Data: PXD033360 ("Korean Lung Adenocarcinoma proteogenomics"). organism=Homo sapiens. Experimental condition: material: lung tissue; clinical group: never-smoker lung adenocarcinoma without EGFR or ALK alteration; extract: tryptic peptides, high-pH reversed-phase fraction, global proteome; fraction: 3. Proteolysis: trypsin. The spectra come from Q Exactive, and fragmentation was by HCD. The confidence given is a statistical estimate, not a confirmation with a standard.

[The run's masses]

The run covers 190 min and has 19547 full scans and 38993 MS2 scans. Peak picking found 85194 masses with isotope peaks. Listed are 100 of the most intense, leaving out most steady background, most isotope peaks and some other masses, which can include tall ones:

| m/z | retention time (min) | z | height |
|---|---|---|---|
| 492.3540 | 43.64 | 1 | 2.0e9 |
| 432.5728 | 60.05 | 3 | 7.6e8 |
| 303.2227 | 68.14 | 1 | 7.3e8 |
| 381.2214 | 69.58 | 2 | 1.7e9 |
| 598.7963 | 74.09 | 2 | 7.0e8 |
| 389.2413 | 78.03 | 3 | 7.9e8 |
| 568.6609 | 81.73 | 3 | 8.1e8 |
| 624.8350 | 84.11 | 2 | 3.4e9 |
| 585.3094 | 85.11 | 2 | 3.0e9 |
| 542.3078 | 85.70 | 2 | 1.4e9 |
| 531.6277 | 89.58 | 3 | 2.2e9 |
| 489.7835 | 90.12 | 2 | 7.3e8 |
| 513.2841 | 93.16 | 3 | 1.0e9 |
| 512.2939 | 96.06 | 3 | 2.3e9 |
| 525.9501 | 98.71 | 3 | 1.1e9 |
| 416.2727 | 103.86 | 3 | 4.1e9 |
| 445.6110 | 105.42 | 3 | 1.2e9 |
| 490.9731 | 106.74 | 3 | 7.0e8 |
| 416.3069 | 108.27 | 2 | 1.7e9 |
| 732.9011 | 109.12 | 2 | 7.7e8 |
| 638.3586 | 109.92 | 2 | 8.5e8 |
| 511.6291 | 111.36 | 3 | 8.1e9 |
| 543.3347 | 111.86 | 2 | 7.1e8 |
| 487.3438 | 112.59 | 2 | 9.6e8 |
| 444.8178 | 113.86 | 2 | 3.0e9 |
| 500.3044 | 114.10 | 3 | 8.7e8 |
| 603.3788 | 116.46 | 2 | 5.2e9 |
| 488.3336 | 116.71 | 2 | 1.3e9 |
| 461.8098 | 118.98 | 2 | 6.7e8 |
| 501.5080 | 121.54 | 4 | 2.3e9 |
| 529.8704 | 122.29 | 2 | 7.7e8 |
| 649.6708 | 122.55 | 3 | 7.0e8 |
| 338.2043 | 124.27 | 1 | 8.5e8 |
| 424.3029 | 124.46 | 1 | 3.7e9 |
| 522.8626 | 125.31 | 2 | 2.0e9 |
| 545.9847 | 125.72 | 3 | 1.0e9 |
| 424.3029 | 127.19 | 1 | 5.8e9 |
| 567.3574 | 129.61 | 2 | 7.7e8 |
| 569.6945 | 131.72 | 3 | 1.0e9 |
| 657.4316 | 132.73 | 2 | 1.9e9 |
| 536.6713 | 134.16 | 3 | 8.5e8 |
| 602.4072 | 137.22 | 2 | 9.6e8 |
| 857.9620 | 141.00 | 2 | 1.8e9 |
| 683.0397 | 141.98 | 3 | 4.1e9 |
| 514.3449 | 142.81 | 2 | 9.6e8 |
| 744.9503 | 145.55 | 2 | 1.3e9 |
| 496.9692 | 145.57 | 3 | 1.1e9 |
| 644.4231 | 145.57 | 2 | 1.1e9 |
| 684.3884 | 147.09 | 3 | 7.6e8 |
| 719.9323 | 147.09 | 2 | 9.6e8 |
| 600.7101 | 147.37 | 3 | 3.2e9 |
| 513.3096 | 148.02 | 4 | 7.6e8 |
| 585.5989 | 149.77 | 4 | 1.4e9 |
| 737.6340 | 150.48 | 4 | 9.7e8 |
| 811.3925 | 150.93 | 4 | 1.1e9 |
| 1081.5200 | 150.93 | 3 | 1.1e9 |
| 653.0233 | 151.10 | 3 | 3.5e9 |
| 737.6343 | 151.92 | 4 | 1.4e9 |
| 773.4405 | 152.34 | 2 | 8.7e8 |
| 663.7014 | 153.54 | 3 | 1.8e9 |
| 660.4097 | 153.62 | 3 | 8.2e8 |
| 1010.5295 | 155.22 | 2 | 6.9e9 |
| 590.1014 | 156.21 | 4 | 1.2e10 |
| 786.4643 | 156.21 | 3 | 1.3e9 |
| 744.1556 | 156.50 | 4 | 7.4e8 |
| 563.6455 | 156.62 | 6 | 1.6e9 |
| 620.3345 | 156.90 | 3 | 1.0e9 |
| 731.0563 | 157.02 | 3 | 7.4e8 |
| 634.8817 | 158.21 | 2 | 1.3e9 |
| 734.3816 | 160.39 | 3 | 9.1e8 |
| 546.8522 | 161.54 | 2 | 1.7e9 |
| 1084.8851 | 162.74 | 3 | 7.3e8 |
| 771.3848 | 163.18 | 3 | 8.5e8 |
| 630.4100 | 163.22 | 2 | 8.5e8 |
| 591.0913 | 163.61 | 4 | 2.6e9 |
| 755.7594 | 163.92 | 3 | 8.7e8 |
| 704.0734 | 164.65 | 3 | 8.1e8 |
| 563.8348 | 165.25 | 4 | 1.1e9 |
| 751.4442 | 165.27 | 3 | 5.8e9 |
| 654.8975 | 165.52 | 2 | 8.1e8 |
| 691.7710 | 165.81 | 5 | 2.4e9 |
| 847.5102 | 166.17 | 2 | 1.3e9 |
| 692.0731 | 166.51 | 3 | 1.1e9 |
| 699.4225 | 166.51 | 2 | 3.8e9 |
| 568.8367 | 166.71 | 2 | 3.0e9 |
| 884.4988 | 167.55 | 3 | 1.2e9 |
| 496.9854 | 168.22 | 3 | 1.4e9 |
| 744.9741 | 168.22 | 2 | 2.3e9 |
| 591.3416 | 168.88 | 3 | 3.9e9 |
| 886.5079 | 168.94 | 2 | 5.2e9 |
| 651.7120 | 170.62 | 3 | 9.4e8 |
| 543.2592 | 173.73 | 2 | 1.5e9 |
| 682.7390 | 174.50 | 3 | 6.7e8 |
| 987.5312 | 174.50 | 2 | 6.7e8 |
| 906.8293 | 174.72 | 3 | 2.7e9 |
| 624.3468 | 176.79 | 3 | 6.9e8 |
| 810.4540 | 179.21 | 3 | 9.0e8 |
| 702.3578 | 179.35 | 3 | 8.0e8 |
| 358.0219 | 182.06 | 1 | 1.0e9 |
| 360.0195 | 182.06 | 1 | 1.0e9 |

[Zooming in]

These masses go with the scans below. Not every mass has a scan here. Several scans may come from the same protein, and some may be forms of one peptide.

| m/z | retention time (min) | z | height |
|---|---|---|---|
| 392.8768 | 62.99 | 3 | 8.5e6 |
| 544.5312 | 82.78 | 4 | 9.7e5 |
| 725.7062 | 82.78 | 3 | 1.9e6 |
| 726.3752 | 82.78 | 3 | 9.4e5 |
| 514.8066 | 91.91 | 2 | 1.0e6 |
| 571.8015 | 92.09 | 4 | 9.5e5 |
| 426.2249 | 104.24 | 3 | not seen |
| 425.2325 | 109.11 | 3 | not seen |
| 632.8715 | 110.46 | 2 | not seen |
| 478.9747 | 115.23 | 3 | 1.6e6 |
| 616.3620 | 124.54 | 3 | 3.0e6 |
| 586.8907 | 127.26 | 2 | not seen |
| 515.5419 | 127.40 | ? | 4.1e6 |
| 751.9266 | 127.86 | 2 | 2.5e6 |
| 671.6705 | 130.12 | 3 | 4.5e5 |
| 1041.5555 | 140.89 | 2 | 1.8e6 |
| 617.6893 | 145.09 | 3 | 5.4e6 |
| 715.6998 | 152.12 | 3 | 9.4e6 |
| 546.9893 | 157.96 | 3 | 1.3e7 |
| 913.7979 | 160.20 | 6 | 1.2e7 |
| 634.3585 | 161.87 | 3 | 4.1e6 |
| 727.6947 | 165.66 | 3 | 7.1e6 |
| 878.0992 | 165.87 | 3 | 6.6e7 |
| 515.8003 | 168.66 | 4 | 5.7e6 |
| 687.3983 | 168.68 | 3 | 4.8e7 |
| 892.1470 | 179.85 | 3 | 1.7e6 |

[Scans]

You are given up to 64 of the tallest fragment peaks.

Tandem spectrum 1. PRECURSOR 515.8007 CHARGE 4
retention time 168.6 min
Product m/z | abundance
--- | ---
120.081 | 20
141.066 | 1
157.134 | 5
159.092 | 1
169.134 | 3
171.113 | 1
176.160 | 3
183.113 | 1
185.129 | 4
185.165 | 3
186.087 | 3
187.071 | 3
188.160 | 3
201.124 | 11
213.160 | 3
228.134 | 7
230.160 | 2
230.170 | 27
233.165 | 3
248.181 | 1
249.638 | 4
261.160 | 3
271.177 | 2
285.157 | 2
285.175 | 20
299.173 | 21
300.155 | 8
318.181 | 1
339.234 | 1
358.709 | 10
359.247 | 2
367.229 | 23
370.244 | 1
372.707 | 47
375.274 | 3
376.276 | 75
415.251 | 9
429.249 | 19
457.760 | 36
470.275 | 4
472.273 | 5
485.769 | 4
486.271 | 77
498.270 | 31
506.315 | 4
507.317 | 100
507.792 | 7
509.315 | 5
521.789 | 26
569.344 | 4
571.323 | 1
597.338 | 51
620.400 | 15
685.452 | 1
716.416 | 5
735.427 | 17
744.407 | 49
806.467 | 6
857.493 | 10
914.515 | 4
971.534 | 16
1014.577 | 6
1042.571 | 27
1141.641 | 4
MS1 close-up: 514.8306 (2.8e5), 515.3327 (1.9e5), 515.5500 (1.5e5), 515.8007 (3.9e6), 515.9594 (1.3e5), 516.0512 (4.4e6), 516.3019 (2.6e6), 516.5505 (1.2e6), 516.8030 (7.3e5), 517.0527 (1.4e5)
Identified fragments: 376.276 y1, 507.317 y2, 620.400 y3, 735.427 y4, 806.467 y5, 367.229 b1, 498.270 b2, 249.638 b2²⁺, 597.338 b3, 299.173 b3²⁺, 744.407 b4, 372.707 b4²⁺, 857.493 b5, 429.249 b5²⁺, 914.515 b6, 457.760 b6²⁺, 971.534 b7, 486.271 b7²⁺, 1042.571 b8, 521.789 b8²⁺, 1141.641 b9, 571.323 b9²⁺, 359.247 y1-NH3, 339.234 a1, 470.275 a2, 569.344 a3, 716.416 a4, 1014.577 a8, 157.134 int LA-CO, 171.113 int LG, 185.129 int LA, 185.165 int VL-CO, 186.087 int GGA, 187.071 int AD, 213.160 int VL, 228.134 int LGG, 233.165 int FL-CO, 261.160 int FL, 285.157 int GGAV, 300.155 int LAD, 318.181 int FLG, 120.081 Imm-F, 230.170 intact tag
Peptide call: (tmt)-HMVFLGGAVLADIMK(tmt) 99%

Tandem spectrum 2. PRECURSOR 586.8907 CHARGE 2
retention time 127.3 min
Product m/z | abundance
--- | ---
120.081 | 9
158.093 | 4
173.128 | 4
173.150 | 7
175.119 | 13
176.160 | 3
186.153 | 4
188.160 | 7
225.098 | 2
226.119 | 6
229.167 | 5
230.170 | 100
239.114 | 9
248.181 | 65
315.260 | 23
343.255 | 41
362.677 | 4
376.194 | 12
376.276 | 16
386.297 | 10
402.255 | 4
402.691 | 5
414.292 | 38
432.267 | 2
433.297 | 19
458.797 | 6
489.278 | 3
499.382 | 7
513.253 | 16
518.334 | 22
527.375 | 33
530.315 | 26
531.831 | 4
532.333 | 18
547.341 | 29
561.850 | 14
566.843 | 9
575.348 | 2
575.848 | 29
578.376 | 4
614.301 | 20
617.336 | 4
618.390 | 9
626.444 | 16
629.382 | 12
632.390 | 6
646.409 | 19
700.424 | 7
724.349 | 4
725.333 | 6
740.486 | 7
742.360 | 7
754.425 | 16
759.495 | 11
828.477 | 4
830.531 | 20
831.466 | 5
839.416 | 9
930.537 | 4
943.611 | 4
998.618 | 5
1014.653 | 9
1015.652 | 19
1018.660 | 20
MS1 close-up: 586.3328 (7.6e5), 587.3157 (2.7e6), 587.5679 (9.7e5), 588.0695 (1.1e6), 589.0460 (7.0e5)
Identified fragments: 376.276 y1, 433.297 y2, 547.341 y3, 646.409 y4, 759.495 y5, 830.531 y6, 343.255 b1, 414.292 b2, 527.375 b3, 626.444 b4, 740.486 b5, 530.315 y3-NH3, 629.382 y4-NH3, 315.260 a1, 386.297 a2, 499.382 a3, 578.376 prec-NH3²⁺, 230.170 intact tag
Peptide call: (tmt)-LALVNGK(tmt) 99%

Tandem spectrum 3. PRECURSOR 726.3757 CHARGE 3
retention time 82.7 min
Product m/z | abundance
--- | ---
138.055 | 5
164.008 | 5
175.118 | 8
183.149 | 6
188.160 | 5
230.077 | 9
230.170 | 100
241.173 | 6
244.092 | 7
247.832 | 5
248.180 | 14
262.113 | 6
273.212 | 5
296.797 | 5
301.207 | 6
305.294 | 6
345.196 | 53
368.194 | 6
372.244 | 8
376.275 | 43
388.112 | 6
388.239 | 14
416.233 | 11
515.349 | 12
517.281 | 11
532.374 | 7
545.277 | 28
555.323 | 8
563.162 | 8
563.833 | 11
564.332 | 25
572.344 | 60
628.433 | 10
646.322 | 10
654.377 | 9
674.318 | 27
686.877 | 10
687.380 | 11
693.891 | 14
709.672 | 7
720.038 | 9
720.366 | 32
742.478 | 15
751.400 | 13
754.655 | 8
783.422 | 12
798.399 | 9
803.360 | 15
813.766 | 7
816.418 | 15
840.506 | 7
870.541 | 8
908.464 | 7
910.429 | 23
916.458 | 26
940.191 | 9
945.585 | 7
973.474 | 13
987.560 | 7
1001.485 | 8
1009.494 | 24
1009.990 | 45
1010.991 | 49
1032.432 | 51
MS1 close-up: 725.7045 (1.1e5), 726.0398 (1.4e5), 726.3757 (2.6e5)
Identified fragments: 376.275 y1, 532.374 y2, 572.344 y8²⁺, 686.877 y11²⁺, 751.400 y12²⁺, 345.196 b1, 416.233 b2, 545.277 b3, 674.318 b4, 803.360 b5, 1032.432 b8, 515.349 y2-NH3, 628.433 y3-NH3, 742.478 y4-NH3, 870.541 y5-NH3, 563.833 y8-NH3²⁺, 388.239 a2, 517.281 a3, 646.322 a4, 720.038 prec-NH3³⁺, 230.077 int GGD, 244.092 int EGG, 230.170 intact tag, 564.332 y8-NH3²⁺ iso1, 687.380 y11²⁺ iso1, 720.366 prec-NH3³⁺ iso1
Peptide call: (tmt)-DAEEEGGDQAGQNIRK(tmt) isolated at M+2 99%

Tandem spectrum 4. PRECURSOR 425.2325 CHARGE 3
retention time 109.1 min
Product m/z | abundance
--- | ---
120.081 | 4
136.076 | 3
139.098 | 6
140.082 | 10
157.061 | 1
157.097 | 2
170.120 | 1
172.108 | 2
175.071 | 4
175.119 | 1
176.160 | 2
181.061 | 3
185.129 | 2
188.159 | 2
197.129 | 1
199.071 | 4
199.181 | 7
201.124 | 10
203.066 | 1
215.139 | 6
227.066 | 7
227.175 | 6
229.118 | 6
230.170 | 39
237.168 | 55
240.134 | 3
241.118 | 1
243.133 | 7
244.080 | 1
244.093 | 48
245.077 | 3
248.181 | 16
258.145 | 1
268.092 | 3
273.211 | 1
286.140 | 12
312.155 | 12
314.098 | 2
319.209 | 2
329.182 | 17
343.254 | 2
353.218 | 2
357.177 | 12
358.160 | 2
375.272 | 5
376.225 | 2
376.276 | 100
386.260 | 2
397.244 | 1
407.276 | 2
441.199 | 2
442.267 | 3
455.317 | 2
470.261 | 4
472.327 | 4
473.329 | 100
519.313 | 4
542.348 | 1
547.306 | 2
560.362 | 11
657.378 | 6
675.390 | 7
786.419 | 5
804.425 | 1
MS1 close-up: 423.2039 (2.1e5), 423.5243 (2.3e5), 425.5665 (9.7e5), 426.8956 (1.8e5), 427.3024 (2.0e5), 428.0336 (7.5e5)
Identified fragments: 376.276 y1, 473.329 y2, 237.168 y2²⁺, 560.362 y3, 675.390 y4, 804.425 y5, 244.093 b3, 357.177 b4, 470.261 b5, 455.317 y2-H2O, 542.348 y3-H2O, 657.378 y4-H2O, 786.419 y5-H2O, 329.182 a4, 442.267 a5, 175.071 int DS-CO, 199.181 int LL-CO, 201.124 int DL-CO, 203.066 int DS, 215.139 int LE-CO, 227.066 int ED-H2O, 227.175 int LL, 229.118 int DL, 243.133 int LE, 245.077 int ED, 286.140 int GDL, 358.160 int LED, 230.170 intact tag
Peptide call: AGDLLEDSPK(tmt) 99%

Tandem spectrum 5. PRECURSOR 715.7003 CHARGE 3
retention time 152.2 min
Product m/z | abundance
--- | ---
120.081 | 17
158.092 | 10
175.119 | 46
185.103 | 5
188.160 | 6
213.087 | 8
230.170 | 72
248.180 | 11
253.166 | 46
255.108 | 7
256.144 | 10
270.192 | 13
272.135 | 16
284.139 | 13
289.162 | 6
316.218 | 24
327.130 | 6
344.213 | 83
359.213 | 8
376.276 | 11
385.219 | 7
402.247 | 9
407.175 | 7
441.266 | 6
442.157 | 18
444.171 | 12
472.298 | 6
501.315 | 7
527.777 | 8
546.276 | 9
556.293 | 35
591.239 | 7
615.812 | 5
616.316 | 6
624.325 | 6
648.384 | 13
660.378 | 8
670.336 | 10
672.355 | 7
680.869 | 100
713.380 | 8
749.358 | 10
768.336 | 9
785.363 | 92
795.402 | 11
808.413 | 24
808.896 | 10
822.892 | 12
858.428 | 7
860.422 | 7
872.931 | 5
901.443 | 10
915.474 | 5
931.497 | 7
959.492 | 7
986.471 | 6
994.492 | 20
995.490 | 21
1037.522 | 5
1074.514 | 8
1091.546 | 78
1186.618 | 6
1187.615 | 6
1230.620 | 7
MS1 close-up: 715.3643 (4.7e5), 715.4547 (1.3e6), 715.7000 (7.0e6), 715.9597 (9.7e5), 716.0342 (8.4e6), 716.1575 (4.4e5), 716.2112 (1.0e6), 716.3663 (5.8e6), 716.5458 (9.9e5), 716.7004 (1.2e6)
Identified fragments: 175.119 y1, 289.162 y2, 402.247 y3, 501.315 y4, 648.384 y5, 808.413 y6, 994.492 y7, 1091.546 y8, 546.276 y8²⁺, 624.325 y9²⁺, 680.869 y10²⁺, 795.402 y12²⁺, 901.443 y14²⁺, 344.213 b1, 441.266 b2, 556.293 b3, 670.336 b4, 785.363 b5, 527.777 b7²⁺, 749.358 b10²⁺, 822.892 b11²⁺, 158.092 y1-NH3, 272.135 y2-NH3, 385.219 y3-NH3, 1074.514 y8-NH3, 1230.620 y9-NH3, 615.812 y9-NH3²⁺, 672.355 y10-NH3²⁺, 768.336 b5-NH3, 1037.522 b7-NH3, 316.218 a1, 213.087 int PD, 256.144 int PW-CO, 270.192 int IR, 284.139 int PW, 327.130 int PDN, 407.175 int C(cam)FV, 442.157 int PDND, 444.171 int PWC(cam), 591.239 int PWC(cam)F, 120.081 Imm-F, 230.170 intact tag, 616.316 y9-NH3²⁺ iso1, 995.490 y7 iso1
Peptide call: (tmt)-NPDNDIRPWC(cam)FVLNR 99%

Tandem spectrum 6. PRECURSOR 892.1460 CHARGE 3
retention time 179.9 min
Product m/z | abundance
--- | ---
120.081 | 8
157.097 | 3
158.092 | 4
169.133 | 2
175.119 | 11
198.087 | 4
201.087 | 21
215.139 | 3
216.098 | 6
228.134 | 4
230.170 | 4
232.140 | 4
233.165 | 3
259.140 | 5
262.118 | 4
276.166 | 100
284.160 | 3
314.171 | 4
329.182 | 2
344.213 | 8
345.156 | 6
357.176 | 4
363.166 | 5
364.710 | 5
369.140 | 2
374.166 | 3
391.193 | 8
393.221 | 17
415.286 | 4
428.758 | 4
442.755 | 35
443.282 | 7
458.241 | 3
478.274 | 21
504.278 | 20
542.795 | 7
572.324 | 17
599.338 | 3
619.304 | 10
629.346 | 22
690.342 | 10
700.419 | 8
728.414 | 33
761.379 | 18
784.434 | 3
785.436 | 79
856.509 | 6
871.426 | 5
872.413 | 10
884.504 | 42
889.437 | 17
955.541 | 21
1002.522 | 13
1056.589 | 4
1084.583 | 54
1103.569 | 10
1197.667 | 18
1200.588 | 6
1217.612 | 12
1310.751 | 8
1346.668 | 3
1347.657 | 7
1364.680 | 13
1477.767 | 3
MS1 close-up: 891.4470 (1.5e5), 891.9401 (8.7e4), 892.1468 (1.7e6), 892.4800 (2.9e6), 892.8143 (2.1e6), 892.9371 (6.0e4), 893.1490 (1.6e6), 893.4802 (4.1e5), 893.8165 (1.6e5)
Identified fragments: 175.119 y1, 276.166 y2, 391.193 y3, 504.278 y4, 619.304 y5, 690.342 y6, 761.379 y7, 889.437 y8, 1002.522 y9, 1103.569 y10, 1217.612 y11, 1364.680 y12, 1477.767 y13, 344.213 b1, 443.282 b2, 572.324 b3, 629.346 b4, 728.414 b5, 785.436 b6, 884.504 b7, 955.541 b8, 1084.583 b9, 1197.667 b10, 1310.751 b11, 158.092 y1-NH3, 259.140 y2-NH3, 374.166 y3-NH3, 871.426 y8-H2O, 872.413 y8-NH3, 1200.588 y11-NH3, 1346.668 y12-H2O, 1347.657 y12-NH3, 415.286 a2, 700.419 a5, 856.509 a7, 1056.589 a9, 157.097 int GV, 198.087 int NT-H2O, 201.087 int AE, 215.139 int TI, 216.098 int NT, 228.134 int GVA, 262.118 int FN, 314.171 int AEL, 329.182 int NTI, 345.156 int FNT-H2O, 357.176 int GVAE, 363.166 int FNT, 120.081 Imm-F, 230.170 intact tag
Peptide call: (tmt)-NVEGVGVAELLFNTIQAADIDTR 99%

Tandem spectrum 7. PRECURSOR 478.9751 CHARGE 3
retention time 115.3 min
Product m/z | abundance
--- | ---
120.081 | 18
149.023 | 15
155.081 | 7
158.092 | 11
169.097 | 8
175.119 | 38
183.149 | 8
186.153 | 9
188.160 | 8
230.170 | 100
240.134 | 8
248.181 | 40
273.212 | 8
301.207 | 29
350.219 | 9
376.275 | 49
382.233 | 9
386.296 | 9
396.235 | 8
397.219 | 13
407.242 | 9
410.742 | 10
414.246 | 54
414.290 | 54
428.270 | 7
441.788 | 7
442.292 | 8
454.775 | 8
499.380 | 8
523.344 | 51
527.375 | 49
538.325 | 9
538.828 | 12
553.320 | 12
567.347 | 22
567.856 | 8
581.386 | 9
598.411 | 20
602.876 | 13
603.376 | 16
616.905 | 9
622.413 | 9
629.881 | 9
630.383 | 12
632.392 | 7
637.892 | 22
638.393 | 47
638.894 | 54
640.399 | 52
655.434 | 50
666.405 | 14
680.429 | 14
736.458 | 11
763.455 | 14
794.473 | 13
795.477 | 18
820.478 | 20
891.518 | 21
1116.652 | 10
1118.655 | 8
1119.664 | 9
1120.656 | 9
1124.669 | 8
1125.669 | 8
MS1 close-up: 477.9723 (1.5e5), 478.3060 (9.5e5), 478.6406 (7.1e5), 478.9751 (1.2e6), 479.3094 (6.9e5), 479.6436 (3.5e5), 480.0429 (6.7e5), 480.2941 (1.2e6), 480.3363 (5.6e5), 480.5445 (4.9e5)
Identified fragments: 175.119 y1, 414.246 y4, 454.775 y9²⁺, 567.856 y11²⁺, 301.207 b1, 414.290 b2, 527.375 b3, 598.411 b4, 655.434 b5, 158.092 y1-NH3, 396.235 y4-H2O, 397.219 y4-NH3, 553.320 y5-NH3, 666.405 y6-NH3, 763.455 y7-NH3, 382.233 y7-NH3²⁺, 820.478 y8-NH3, 410.742 y8-NH3²⁺, 891.518 y9-NH3, 273.212 a1, 386.296 a2, 499.380 a3, 240.134 int PAA, 230.170 intact tag
Peptide call: (tmt)-ALLAGPLRPAAR 99%

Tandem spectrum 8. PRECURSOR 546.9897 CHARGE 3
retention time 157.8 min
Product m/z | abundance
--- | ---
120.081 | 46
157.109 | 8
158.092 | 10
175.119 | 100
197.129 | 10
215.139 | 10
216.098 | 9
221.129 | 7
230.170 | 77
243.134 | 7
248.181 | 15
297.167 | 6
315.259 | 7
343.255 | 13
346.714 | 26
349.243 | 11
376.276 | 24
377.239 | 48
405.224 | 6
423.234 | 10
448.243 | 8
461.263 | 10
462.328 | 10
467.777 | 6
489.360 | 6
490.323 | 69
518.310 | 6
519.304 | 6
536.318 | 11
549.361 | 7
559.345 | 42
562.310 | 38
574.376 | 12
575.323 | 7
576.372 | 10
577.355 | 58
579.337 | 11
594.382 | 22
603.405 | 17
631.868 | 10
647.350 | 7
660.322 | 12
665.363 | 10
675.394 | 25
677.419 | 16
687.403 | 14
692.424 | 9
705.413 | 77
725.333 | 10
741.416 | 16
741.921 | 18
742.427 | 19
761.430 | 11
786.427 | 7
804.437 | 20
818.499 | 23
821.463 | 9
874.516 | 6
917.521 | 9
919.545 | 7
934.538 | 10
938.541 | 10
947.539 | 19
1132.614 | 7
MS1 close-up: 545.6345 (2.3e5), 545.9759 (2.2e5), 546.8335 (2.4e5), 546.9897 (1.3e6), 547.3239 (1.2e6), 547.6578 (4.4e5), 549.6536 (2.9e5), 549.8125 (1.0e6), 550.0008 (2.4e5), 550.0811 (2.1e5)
Identified fragments: 175.119 y1, 579.337 y4, 692.424 y5, 346.714 y5²⁺, 821.463 y6, 467.777 y7²⁺, 575.323 y9²⁺, 631.868 y10²⁺, 377.239 b1, 490.323 b2, 577.355 b3, 705.413 b4, 818.499 b5, 947.539 b6, 157.109 y1-H2O, 158.092 y1-NH3, 461.263 y3-NH3, 562.310 y4-NH3, 675.394 y5-NH3, 804.437 y6-NH3, 917.521 y7-NH3, 1132.614 y9-NH3, 559.345 b3-H2O, 687.403 b4-H2O, 349.243 a1, 462.328 a2, 549.361 a3, 677.419 a4, 919.545 a6, 197.129 int IT-H2O, 215.139 int IT, 216.098 int SQ, 243.134 int LE, 405.224 int TFR, 518.310 int ITFR, 120.081 Imm-F, 230.170 intact tag
Peptide call: (tmt)-FLSQLEITFRR 99%

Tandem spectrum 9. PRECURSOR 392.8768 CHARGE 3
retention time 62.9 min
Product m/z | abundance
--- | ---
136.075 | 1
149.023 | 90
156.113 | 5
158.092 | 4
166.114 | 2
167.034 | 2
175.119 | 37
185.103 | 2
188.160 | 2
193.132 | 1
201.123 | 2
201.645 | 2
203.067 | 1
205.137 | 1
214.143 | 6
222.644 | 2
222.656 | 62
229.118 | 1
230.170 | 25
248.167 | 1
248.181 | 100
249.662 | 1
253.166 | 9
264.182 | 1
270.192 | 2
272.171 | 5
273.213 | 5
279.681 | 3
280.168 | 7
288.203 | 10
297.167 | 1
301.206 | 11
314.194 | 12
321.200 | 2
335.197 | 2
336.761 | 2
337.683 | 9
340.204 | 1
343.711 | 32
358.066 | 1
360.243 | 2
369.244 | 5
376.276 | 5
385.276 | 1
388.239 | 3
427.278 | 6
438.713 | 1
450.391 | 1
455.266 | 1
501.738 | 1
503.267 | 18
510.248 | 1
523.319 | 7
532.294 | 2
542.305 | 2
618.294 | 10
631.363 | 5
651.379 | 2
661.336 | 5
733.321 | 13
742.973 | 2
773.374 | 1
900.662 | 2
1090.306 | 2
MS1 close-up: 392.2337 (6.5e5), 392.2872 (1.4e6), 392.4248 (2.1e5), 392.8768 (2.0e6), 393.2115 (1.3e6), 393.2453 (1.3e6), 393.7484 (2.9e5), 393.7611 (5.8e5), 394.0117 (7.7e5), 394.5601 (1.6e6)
Identified fragments: 175.119 y1, 166.114 y2²⁺, 222.656 y3²⁺, 280.168 y4²⁺, 337.683 y5²⁺, 438.713 y7²⁺, 301.206 b1, 388.239 b2, 503.267 b3, 618.294 b4, 733.321 b5, 158.092 y1-NH3, 314.194 y2-NH3, 427.278 y3-NH3, 214.143 y3-NH3²⁺, 542.305 y4-NH3, 273.213 a1, 360.243 a2, 230.170 intact tag
Peptide call: (tmt)-ASDDDLRR 99%

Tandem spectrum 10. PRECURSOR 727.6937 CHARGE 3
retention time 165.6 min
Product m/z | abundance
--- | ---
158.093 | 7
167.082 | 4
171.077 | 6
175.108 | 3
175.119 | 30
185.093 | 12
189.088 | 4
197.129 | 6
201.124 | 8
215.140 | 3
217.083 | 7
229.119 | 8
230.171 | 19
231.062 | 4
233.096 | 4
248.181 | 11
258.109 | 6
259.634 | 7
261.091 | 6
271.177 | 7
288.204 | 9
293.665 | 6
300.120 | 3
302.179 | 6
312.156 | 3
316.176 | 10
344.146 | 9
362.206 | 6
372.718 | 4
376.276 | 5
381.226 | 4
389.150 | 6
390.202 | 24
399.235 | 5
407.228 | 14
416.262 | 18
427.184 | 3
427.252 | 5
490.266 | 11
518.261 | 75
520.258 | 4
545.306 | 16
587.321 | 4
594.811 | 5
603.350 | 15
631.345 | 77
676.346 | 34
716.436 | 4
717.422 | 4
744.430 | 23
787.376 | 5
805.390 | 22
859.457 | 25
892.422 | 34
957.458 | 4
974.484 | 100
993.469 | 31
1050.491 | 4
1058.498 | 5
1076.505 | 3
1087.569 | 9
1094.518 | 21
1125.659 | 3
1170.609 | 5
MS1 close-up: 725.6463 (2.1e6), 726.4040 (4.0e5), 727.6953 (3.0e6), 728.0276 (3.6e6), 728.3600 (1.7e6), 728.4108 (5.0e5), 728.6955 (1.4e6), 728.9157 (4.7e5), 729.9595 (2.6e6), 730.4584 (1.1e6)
Identified fragments: 175.119 y1, 288.204 y2, 416.262 y3, 545.306 y4, 676.346 y5, 805.390 y6, 892.422 y7, 993.469 y8, 1094.518 y9, 390.202 b1, 518.261 b2, 631.345 b3, 744.430 b4, 859.457 b5, 974.484 b6, 1087.569 b7, 158.093 y1-NH3, 271.177 y2-NH3, 399.235 y3-NH3, 787.376 y6-H2O, 1076.505 y9-H2O, 957.458 b6-NH3, 1170.609 b8-H2O, 362.206 a1, 490.266 a2, 603.350 a3, 716.436 a4, 171.077 int TS-H2O, 189.088 int TS, 197.129 int LT-H2O, 201.124 int LD-CO, 215.140 int LT, 217.083 int SE, 229.119 int LD, 231.062 int DD, 233.096 int EM-CO, 258.109 int EQ, 261.091 int EM, 344.146 int LDD, 389.150 int MEQ, 230.171 intact tag
Peptide call: (tmt)-C(cam)QLLDDLTTSEMEQLR 99%

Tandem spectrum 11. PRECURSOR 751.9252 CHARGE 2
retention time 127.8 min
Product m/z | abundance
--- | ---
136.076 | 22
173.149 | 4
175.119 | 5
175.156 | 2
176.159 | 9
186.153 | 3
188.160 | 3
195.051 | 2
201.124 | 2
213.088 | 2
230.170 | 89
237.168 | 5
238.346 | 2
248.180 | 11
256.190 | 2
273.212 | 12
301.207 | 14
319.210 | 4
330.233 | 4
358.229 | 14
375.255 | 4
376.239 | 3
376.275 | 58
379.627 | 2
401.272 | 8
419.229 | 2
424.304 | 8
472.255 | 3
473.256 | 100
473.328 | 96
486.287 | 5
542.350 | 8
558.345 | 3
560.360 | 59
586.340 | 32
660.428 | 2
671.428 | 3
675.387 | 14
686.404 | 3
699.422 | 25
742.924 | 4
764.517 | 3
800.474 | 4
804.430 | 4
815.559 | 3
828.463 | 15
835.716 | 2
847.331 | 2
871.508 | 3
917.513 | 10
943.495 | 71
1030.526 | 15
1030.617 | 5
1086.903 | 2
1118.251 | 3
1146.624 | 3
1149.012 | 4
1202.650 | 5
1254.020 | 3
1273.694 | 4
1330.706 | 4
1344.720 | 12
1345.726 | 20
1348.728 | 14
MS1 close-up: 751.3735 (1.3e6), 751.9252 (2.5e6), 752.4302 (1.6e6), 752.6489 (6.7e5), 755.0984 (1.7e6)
Compared with scan 4, this peptide measures about 229.16 Da heavier. Shared peaks include scan 4's y1, y2, y3, y4 and y5. Moved by the same mass: that scan's b3 to 473.256, b4 to 586.340, b5 to 699.422.
Identified fragments: 376.275 y1, 473.328 y2, 560.360 y3, 675.387 y4, 804.430 y5, 917.513 y6, 1202.650 y9, 301.207 b1, 358.229 b2, 473.256 b3, 586.340 b4, 699.422 b5, 828.463 b6, 943.495 b7, 1030.526 b8, 542.350 y3-H2O, 273.212 a1, 330.233 a2, 558.345 a4, 671.428 a5, 800.474 a6, 742.924 prec-H2O²⁺, 230.170 intact tag
Peptide call: (tmt)-AGDLLEDSPK(tmt) 99%

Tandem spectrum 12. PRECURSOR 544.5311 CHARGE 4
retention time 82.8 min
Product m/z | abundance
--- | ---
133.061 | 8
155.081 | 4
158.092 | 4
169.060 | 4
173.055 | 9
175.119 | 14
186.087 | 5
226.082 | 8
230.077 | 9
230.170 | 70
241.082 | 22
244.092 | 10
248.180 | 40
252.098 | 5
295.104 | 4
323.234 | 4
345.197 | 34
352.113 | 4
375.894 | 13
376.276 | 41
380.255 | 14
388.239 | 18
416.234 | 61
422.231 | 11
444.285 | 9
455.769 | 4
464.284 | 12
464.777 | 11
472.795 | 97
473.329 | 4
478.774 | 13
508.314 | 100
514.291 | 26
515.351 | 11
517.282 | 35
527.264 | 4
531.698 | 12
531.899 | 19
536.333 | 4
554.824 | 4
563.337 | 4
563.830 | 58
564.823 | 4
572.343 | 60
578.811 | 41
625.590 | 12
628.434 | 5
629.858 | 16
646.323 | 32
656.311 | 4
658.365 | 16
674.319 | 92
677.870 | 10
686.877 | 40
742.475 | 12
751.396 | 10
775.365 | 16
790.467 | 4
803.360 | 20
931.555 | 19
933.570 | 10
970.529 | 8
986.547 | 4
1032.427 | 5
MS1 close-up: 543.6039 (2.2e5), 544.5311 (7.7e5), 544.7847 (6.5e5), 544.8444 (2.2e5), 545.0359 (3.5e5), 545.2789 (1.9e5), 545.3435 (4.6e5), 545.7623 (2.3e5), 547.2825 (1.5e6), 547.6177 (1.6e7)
Identified fragments: 376.276 y1, 323.234 y3²⁺, 380.255 y4²⁺, 444.285 y5²⁺, 472.795 y6²⁺, 508.314 y7²⁺, 572.343 y8²⁺, 629.858 y9²⁺, 658.365 y10²⁺, 686.877 y11²⁺, 751.396 y12²⁺, 345.197 b1, 416.234 b2, 674.319 b4, 803.360 b5, 1032.427 b8, 515.351 y2-NH3, 628.434 y3-NH3, 742.475 y4-NH3, 464.284 y6-NH3²⁺, 563.830 y8-NH3²⁺, 677.870 y11-H2O²⁺, 527.264 b3-H2O, 656.311 b4-H2O, 388.239 a2, 517.282 a3, 646.323 a4, 775.365 a5, 158.092 int GQ-CO, 173.055 int GD, 186.087 int GQ, 230.077 int GGD, 244.092 int DQ, 230.170 intact tag
Peptide call: (tmt)-DAEEEGGDQAGQNIRK(tmt) 99%

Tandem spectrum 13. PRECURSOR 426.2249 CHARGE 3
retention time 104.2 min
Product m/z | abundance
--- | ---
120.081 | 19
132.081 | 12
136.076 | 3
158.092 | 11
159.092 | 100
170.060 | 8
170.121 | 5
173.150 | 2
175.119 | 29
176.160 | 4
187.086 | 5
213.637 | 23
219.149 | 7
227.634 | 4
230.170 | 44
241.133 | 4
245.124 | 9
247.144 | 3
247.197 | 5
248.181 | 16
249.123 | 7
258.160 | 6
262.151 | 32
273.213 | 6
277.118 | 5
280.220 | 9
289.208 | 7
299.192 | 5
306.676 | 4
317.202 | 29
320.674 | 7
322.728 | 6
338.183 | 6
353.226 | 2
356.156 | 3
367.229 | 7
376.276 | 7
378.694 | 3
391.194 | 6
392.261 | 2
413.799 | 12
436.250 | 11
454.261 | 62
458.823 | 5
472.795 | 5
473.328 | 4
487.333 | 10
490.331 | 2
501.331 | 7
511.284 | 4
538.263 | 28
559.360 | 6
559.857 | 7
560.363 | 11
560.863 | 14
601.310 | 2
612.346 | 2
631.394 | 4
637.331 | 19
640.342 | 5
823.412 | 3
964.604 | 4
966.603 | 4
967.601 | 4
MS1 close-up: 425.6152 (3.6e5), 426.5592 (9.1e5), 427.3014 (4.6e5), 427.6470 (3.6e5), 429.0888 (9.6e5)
Identified fragments: 175.119 y1, 262.151 y2, 391.194 y3, 538.263 y4, 637.331 y5, 823.412 y6, 317.202 b1, 454.261 b2, 227.634 b2²⁺, 640.342 b3, 320.674 b3²⁺, 158.092 y1-NH3, 245.124 y2-NH3, 436.250 b2-H2O, 289.208 a1, 612.346 a3, 219.149 int VF-CO, 247.144 int VF, 249.123 int FE-CO, 277.118 int FE, 120.081 Imm-F, 159.092 Imm-W, 230.170 intact tag
Peptide call: (tmt)-SHWVFESR 99%

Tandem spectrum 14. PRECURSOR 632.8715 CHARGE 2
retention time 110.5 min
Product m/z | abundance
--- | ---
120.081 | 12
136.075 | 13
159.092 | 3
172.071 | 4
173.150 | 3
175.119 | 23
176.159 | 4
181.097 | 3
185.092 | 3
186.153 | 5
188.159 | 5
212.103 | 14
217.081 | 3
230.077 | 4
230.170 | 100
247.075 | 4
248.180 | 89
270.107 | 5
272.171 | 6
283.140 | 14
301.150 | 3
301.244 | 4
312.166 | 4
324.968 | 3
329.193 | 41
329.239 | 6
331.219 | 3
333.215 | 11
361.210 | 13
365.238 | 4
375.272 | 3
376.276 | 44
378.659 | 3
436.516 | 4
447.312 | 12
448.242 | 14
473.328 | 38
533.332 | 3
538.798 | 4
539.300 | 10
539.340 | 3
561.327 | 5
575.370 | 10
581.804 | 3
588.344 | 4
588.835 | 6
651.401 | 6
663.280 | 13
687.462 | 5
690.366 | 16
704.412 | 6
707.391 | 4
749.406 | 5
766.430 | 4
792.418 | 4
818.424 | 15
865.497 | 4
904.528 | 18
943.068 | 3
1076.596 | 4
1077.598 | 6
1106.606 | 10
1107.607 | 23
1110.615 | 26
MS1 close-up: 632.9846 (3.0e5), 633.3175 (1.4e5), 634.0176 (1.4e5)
Identified fragments: 376.276 y1, 447.312 y2, 575.370 y3, 704.412 y4, 904.528 y6, 361.210 b1, 448.242 b2, 561.327 b3, 690.366 b4, 818.424 b5, 333.215 a1, 533.332 a3, 230.170 intact tag
Peptide call: (tmt)-MSLEQAK(tmt) 99%

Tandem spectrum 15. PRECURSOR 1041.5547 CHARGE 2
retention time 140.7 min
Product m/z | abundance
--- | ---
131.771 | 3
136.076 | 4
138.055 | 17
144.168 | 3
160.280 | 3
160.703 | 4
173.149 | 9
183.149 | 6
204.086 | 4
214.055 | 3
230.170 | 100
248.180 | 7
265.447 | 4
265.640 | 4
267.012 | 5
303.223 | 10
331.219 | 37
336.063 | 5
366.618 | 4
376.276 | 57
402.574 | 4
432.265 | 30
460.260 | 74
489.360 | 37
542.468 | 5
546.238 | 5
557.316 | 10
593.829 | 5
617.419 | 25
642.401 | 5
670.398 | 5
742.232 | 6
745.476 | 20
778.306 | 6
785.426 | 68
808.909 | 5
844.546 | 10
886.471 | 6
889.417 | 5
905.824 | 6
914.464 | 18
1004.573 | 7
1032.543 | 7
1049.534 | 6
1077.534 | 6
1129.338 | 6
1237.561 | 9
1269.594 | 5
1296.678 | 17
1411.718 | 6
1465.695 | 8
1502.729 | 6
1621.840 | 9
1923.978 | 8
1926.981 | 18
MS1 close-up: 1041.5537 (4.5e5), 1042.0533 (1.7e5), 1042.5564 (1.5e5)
Identified fragments: no ion series assigned
Peptide call: no peptide assigned

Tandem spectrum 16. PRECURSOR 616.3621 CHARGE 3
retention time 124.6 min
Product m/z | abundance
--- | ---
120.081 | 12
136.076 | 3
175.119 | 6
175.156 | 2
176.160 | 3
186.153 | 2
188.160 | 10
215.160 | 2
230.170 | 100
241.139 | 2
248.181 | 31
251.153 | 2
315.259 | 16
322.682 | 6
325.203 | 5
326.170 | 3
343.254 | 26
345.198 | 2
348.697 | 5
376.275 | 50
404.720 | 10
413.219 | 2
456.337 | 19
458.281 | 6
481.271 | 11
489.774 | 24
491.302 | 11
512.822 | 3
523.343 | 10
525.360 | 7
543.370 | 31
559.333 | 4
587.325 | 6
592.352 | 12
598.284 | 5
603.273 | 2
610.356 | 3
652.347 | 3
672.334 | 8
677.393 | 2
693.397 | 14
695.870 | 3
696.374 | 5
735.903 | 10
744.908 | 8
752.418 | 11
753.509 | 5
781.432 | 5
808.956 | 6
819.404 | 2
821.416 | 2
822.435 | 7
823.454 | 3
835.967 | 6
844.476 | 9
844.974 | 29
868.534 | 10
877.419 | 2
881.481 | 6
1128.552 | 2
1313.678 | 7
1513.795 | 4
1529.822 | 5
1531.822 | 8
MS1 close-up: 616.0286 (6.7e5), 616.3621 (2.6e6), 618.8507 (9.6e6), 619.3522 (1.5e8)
Identified fragments: 376.275 y1, 491.302 y2, 592.352 y3, 693.397 y4, 822.435 y5, 489.774 y6²⁺, 695.870 y10²⁺, 752.418 y11²⁺, 343.254 b1, 456.337 b2, 543.370 b3, 753.509 b5, 868.534 b6, 512.822 b7²⁺, 735.903 b11²⁺, 525.360 b3-H2O, 315.259 a1, 610.356 prec-NH3³⁺, 326.170 int PLD, 230.170 intact tag, 696.374 y10²⁺ iso1
Peptide call: (tmt)-ILSPLDRETTDK(tmt) isolated at M+1 99%

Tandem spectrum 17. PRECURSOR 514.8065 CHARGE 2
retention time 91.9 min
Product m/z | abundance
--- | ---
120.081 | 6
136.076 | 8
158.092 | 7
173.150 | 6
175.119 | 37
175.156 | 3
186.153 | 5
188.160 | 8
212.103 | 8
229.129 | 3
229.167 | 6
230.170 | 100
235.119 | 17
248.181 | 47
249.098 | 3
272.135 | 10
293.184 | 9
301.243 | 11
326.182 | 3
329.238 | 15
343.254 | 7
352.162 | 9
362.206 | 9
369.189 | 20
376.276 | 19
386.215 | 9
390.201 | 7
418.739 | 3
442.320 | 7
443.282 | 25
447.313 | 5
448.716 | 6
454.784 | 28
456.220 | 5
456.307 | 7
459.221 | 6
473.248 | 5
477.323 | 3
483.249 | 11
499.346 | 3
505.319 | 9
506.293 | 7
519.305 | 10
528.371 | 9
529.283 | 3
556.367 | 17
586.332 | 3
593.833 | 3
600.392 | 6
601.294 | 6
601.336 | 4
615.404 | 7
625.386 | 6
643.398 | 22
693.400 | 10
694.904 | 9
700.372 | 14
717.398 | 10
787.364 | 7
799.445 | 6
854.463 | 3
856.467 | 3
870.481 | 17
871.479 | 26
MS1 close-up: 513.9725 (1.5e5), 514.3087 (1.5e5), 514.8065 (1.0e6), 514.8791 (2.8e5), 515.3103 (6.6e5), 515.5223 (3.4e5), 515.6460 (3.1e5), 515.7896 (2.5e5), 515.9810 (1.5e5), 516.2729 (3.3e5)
Identified fragments: 175.119 y1, 386.215 y3, 473.248 y4, 586.332 y5, 700.372 y6, 329.238 b1, 443.282 b2, 556.367 b3, 643.398 b4, 158.092 y1-NH3, 272.135 y2-NH3, 369.189 y3-NH3, 456.220 y4-NH3, 625.386 b4-H2O, 301.243 a1, 528.371 a3, 615.404 a4, 506.293 prec-NH3²⁺, 230.170 intact tag
Peptide call: (tmt)-VNLSPNR 80%

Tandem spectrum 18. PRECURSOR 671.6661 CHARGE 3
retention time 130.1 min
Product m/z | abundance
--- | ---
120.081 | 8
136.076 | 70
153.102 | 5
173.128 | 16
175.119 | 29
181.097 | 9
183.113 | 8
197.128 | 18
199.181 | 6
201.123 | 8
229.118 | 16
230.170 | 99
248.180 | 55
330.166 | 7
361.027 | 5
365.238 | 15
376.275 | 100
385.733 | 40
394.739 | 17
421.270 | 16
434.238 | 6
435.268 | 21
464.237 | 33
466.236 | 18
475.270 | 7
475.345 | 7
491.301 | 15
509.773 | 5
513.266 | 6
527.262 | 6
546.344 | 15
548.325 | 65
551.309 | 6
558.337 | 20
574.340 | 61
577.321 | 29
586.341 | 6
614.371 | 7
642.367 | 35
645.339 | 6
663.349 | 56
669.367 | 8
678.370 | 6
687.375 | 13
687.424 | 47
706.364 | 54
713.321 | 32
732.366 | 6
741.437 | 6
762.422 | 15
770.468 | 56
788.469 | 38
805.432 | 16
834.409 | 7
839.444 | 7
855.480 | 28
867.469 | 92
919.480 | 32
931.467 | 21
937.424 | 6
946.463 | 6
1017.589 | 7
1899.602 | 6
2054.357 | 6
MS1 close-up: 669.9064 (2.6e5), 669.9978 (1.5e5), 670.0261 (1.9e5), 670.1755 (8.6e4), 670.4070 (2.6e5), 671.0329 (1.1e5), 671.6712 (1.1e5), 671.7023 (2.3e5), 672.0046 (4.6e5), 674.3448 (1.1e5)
Identified fragments: 175.119 y1, 558.337 y5, 687.375 y6, 834.409 y7, 931.467 y8, 466.236 y8²⁺, 464.237 b2, 577.321 b3, 706.364 b4, 805.432 b5, 919.480 b6, 669.367 y6-H2O, 867.469 y8-CH4SO, 434.238 y8-CH4SO²⁺, 642.367 b4-CH4SO, 741.437 b5-CH4SO, 855.480 b6-CH4SO, 678.370 a4, 136.076 Imm-Y, 230.170 intact tag
Peptide call: (tmt)-SM(ox)LEVNYPM(ox)ENGIVR 90%

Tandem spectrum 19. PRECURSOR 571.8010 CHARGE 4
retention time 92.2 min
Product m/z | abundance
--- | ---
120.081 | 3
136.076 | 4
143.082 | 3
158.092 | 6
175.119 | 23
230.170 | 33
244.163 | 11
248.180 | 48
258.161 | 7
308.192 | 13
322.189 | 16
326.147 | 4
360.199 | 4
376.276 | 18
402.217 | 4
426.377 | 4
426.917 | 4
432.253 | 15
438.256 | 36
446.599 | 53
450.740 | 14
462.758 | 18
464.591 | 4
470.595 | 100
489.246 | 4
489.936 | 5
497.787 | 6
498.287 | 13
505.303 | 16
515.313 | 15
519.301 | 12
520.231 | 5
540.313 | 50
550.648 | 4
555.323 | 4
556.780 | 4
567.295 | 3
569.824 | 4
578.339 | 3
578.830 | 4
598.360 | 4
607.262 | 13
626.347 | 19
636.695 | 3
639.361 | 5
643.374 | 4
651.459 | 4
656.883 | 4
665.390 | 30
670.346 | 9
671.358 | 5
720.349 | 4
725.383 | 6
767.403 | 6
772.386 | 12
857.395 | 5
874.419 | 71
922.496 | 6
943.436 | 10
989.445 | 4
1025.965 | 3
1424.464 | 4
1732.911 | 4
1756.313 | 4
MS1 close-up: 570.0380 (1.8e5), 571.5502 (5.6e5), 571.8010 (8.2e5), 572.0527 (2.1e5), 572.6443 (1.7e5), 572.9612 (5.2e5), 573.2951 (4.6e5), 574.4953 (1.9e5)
Identified fragments: 175.119 y1, 360.199 y3, 520.231 y4, 607.262 y5, 720.349 y6, 874.419 y8, 989.445 y9, 772.386 y14²⁺, 515.313 b2, 258.161 b2²⁺, 643.374 b3, 322.189 b3²⁺, 462.758 b6²⁺, 519.301 b7²⁺, 569.824 b8²⁺, 432.253 b9³⁺, 470.595 b10³⁺, 158.092 y1-NH3, 857.395 y8-NH3, 498.287 b2-NH3, 626.347 b3-NH3, 639.361 b9-NH3²⁺, 725.383 b11-NH3²⁺, 567.295 prec-NH3⁴⁺, 555.323 int PSLTR, 230.170 intact tag
Peptide call: (tmt)-REQPPSLTRN(deam)GPLSC(cam)GQR isolated at M+1 90%

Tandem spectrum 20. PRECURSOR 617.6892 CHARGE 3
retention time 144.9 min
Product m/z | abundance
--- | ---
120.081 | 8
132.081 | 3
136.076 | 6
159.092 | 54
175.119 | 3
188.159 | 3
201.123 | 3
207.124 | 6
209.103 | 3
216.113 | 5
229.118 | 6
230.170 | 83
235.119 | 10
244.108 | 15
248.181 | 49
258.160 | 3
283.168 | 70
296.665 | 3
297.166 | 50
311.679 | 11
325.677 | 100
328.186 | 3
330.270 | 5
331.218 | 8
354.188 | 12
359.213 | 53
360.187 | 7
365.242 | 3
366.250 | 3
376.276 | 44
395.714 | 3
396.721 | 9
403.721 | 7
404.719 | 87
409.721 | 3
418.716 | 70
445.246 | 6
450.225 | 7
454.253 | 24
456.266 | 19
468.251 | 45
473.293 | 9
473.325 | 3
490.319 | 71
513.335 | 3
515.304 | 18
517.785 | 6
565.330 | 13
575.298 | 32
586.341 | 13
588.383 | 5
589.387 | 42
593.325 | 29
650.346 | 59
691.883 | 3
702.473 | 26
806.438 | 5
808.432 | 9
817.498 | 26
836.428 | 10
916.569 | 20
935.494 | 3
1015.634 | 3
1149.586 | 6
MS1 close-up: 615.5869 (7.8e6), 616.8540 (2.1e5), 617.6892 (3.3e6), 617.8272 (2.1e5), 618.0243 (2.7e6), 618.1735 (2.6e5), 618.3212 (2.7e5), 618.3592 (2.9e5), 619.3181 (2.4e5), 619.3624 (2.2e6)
Identified fragments: 376.276 y1, 490.319 y2, 589.387 y3, 702.473 y4, 817.498 y5, 916.569 y6, 1015.634 y7, 359.213 b1, 456.266 b2, 593.325 b3, 297.166 b3²⁺, 650.346 b4, 325.677 b4²⁺, 836.428 b5, 418.716 b5²⁺, 935.494 b6, 468.251 b6²⁺, 517.785 b7²⁺, 1149.586 b8, 575.298 b8²⁺, 473.293 y2-NH3, 331.218 a1, 565.330 a3, 808.432 a5, 201.123 int DL-CO, 207.124 int PH-CO, 216.113 int GW-CO, 229.118 int DL, 235.119 int PH, 244.108 int GW, 328.186 int VDL, 159.092 Imm-W, 230.170 intact tag
Peptide call: (tmt)-EPHGWVVDLVNK(tmt) 99%

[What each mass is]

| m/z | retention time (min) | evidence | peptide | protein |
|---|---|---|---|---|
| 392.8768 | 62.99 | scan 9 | (tmt)-ASDDDLRR | MTM1 |
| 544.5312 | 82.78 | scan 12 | (tmt)-DAEEEGGDQAGQNIRK(tmt) | DHX38 |
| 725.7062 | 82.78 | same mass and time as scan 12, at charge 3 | (tmt)-DAEEEGGDQAGQNIRK(tmt) | DHX38 |
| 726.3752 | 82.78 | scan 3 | (tmt)-DAEEEGGDQAGQNIRK(tmt) isolated at M+2 | DHX38 |
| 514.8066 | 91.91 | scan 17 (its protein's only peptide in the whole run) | (tmt)-VNLSPNR (uncertain) | IRS1, if the peptide is right (rests on one peptide) |
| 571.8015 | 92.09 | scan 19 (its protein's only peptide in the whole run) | (tmt)-REQPPSLTRN(deam)GPLSC(cam)GQR isolated at M+1 | F12 (rests on one peptide) |
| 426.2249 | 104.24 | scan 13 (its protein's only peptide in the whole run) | (tmt)-SHWVFESR | TVP23B (or a close relative) (rests on one peptide) |
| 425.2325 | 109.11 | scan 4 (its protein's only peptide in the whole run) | AGDLLEDSPK(tmt) | HDGF (rests on one peptide) |
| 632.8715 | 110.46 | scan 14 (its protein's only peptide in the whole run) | (tmt)-MSLEQAK(tmt) | RNMT (rests on one peptide) |
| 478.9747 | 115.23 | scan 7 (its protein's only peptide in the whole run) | (tmt)-ALLAGPLRPAAR | RTL8A (rests on one peptide) |
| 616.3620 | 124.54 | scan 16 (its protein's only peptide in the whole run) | (tmt)-ILSPLDRETTDK(tmt) isolated at M+1 | FAT1 (rests on one peptide) |
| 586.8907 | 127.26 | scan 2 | (tmt)-LALVNGK(tmt) | EDC4 |
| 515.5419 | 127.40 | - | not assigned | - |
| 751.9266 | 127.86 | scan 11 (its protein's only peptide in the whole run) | (tmt)-AGDLLEDSPK(tmt) | HDGF (rests on one peptide) |
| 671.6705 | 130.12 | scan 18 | (tmt)-SM(ox)LEVNYPM(ox)ENGIVR | ACTR2 |
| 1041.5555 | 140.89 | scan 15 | not assigned | - |
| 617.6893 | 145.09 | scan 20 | (tmt)-EPHGWVVDLVNK(tmt) | USP24 |
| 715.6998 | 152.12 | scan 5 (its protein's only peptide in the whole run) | (tmt)-NPDNDIRPWC(cam)FVLNR | F12 (rests on one peptide) |
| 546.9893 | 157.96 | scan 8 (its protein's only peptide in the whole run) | (tmt)-FLSQLEITFRR | ABCE1 (rests on one peptide) |
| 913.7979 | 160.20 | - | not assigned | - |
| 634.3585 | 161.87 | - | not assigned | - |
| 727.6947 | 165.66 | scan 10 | (tmt)-C(cam)QLLDDLTTSEMEQLR | USP24 |
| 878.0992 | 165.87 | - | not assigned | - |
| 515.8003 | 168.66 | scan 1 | (tmt)-HMVFLGGAVLADIMK(tmt) | ACTR2 |
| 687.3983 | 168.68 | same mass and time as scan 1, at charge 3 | (tmt)-HMVFLGGAVLADIMK(tmt) | ACTR2 |
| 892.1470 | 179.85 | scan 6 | (tmt)-NVEGVGVAELLFNTIQAADIDTR | ACTR2 |

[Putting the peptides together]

- Scans 1, 6 and 18: 3 peptides of Actin-related protein 2 (ACTR2, P61160). These scans cover residues 66-80, 272-294 and 352-366 of its 394 residues.
- Scans 5 and 19: 2 peptides of Coagulation factor XII (F12, P00748). These scans cover residues 268-282 and 345-362 of its 615 residues.
- Scans 10 and 20: 2 peptides of Ubiquitin carboxyl-terminal hydrolase 24 (USP24, Q9UPU5). These scans cover residues 276-287 and 1516-1531 of its 2620 residues.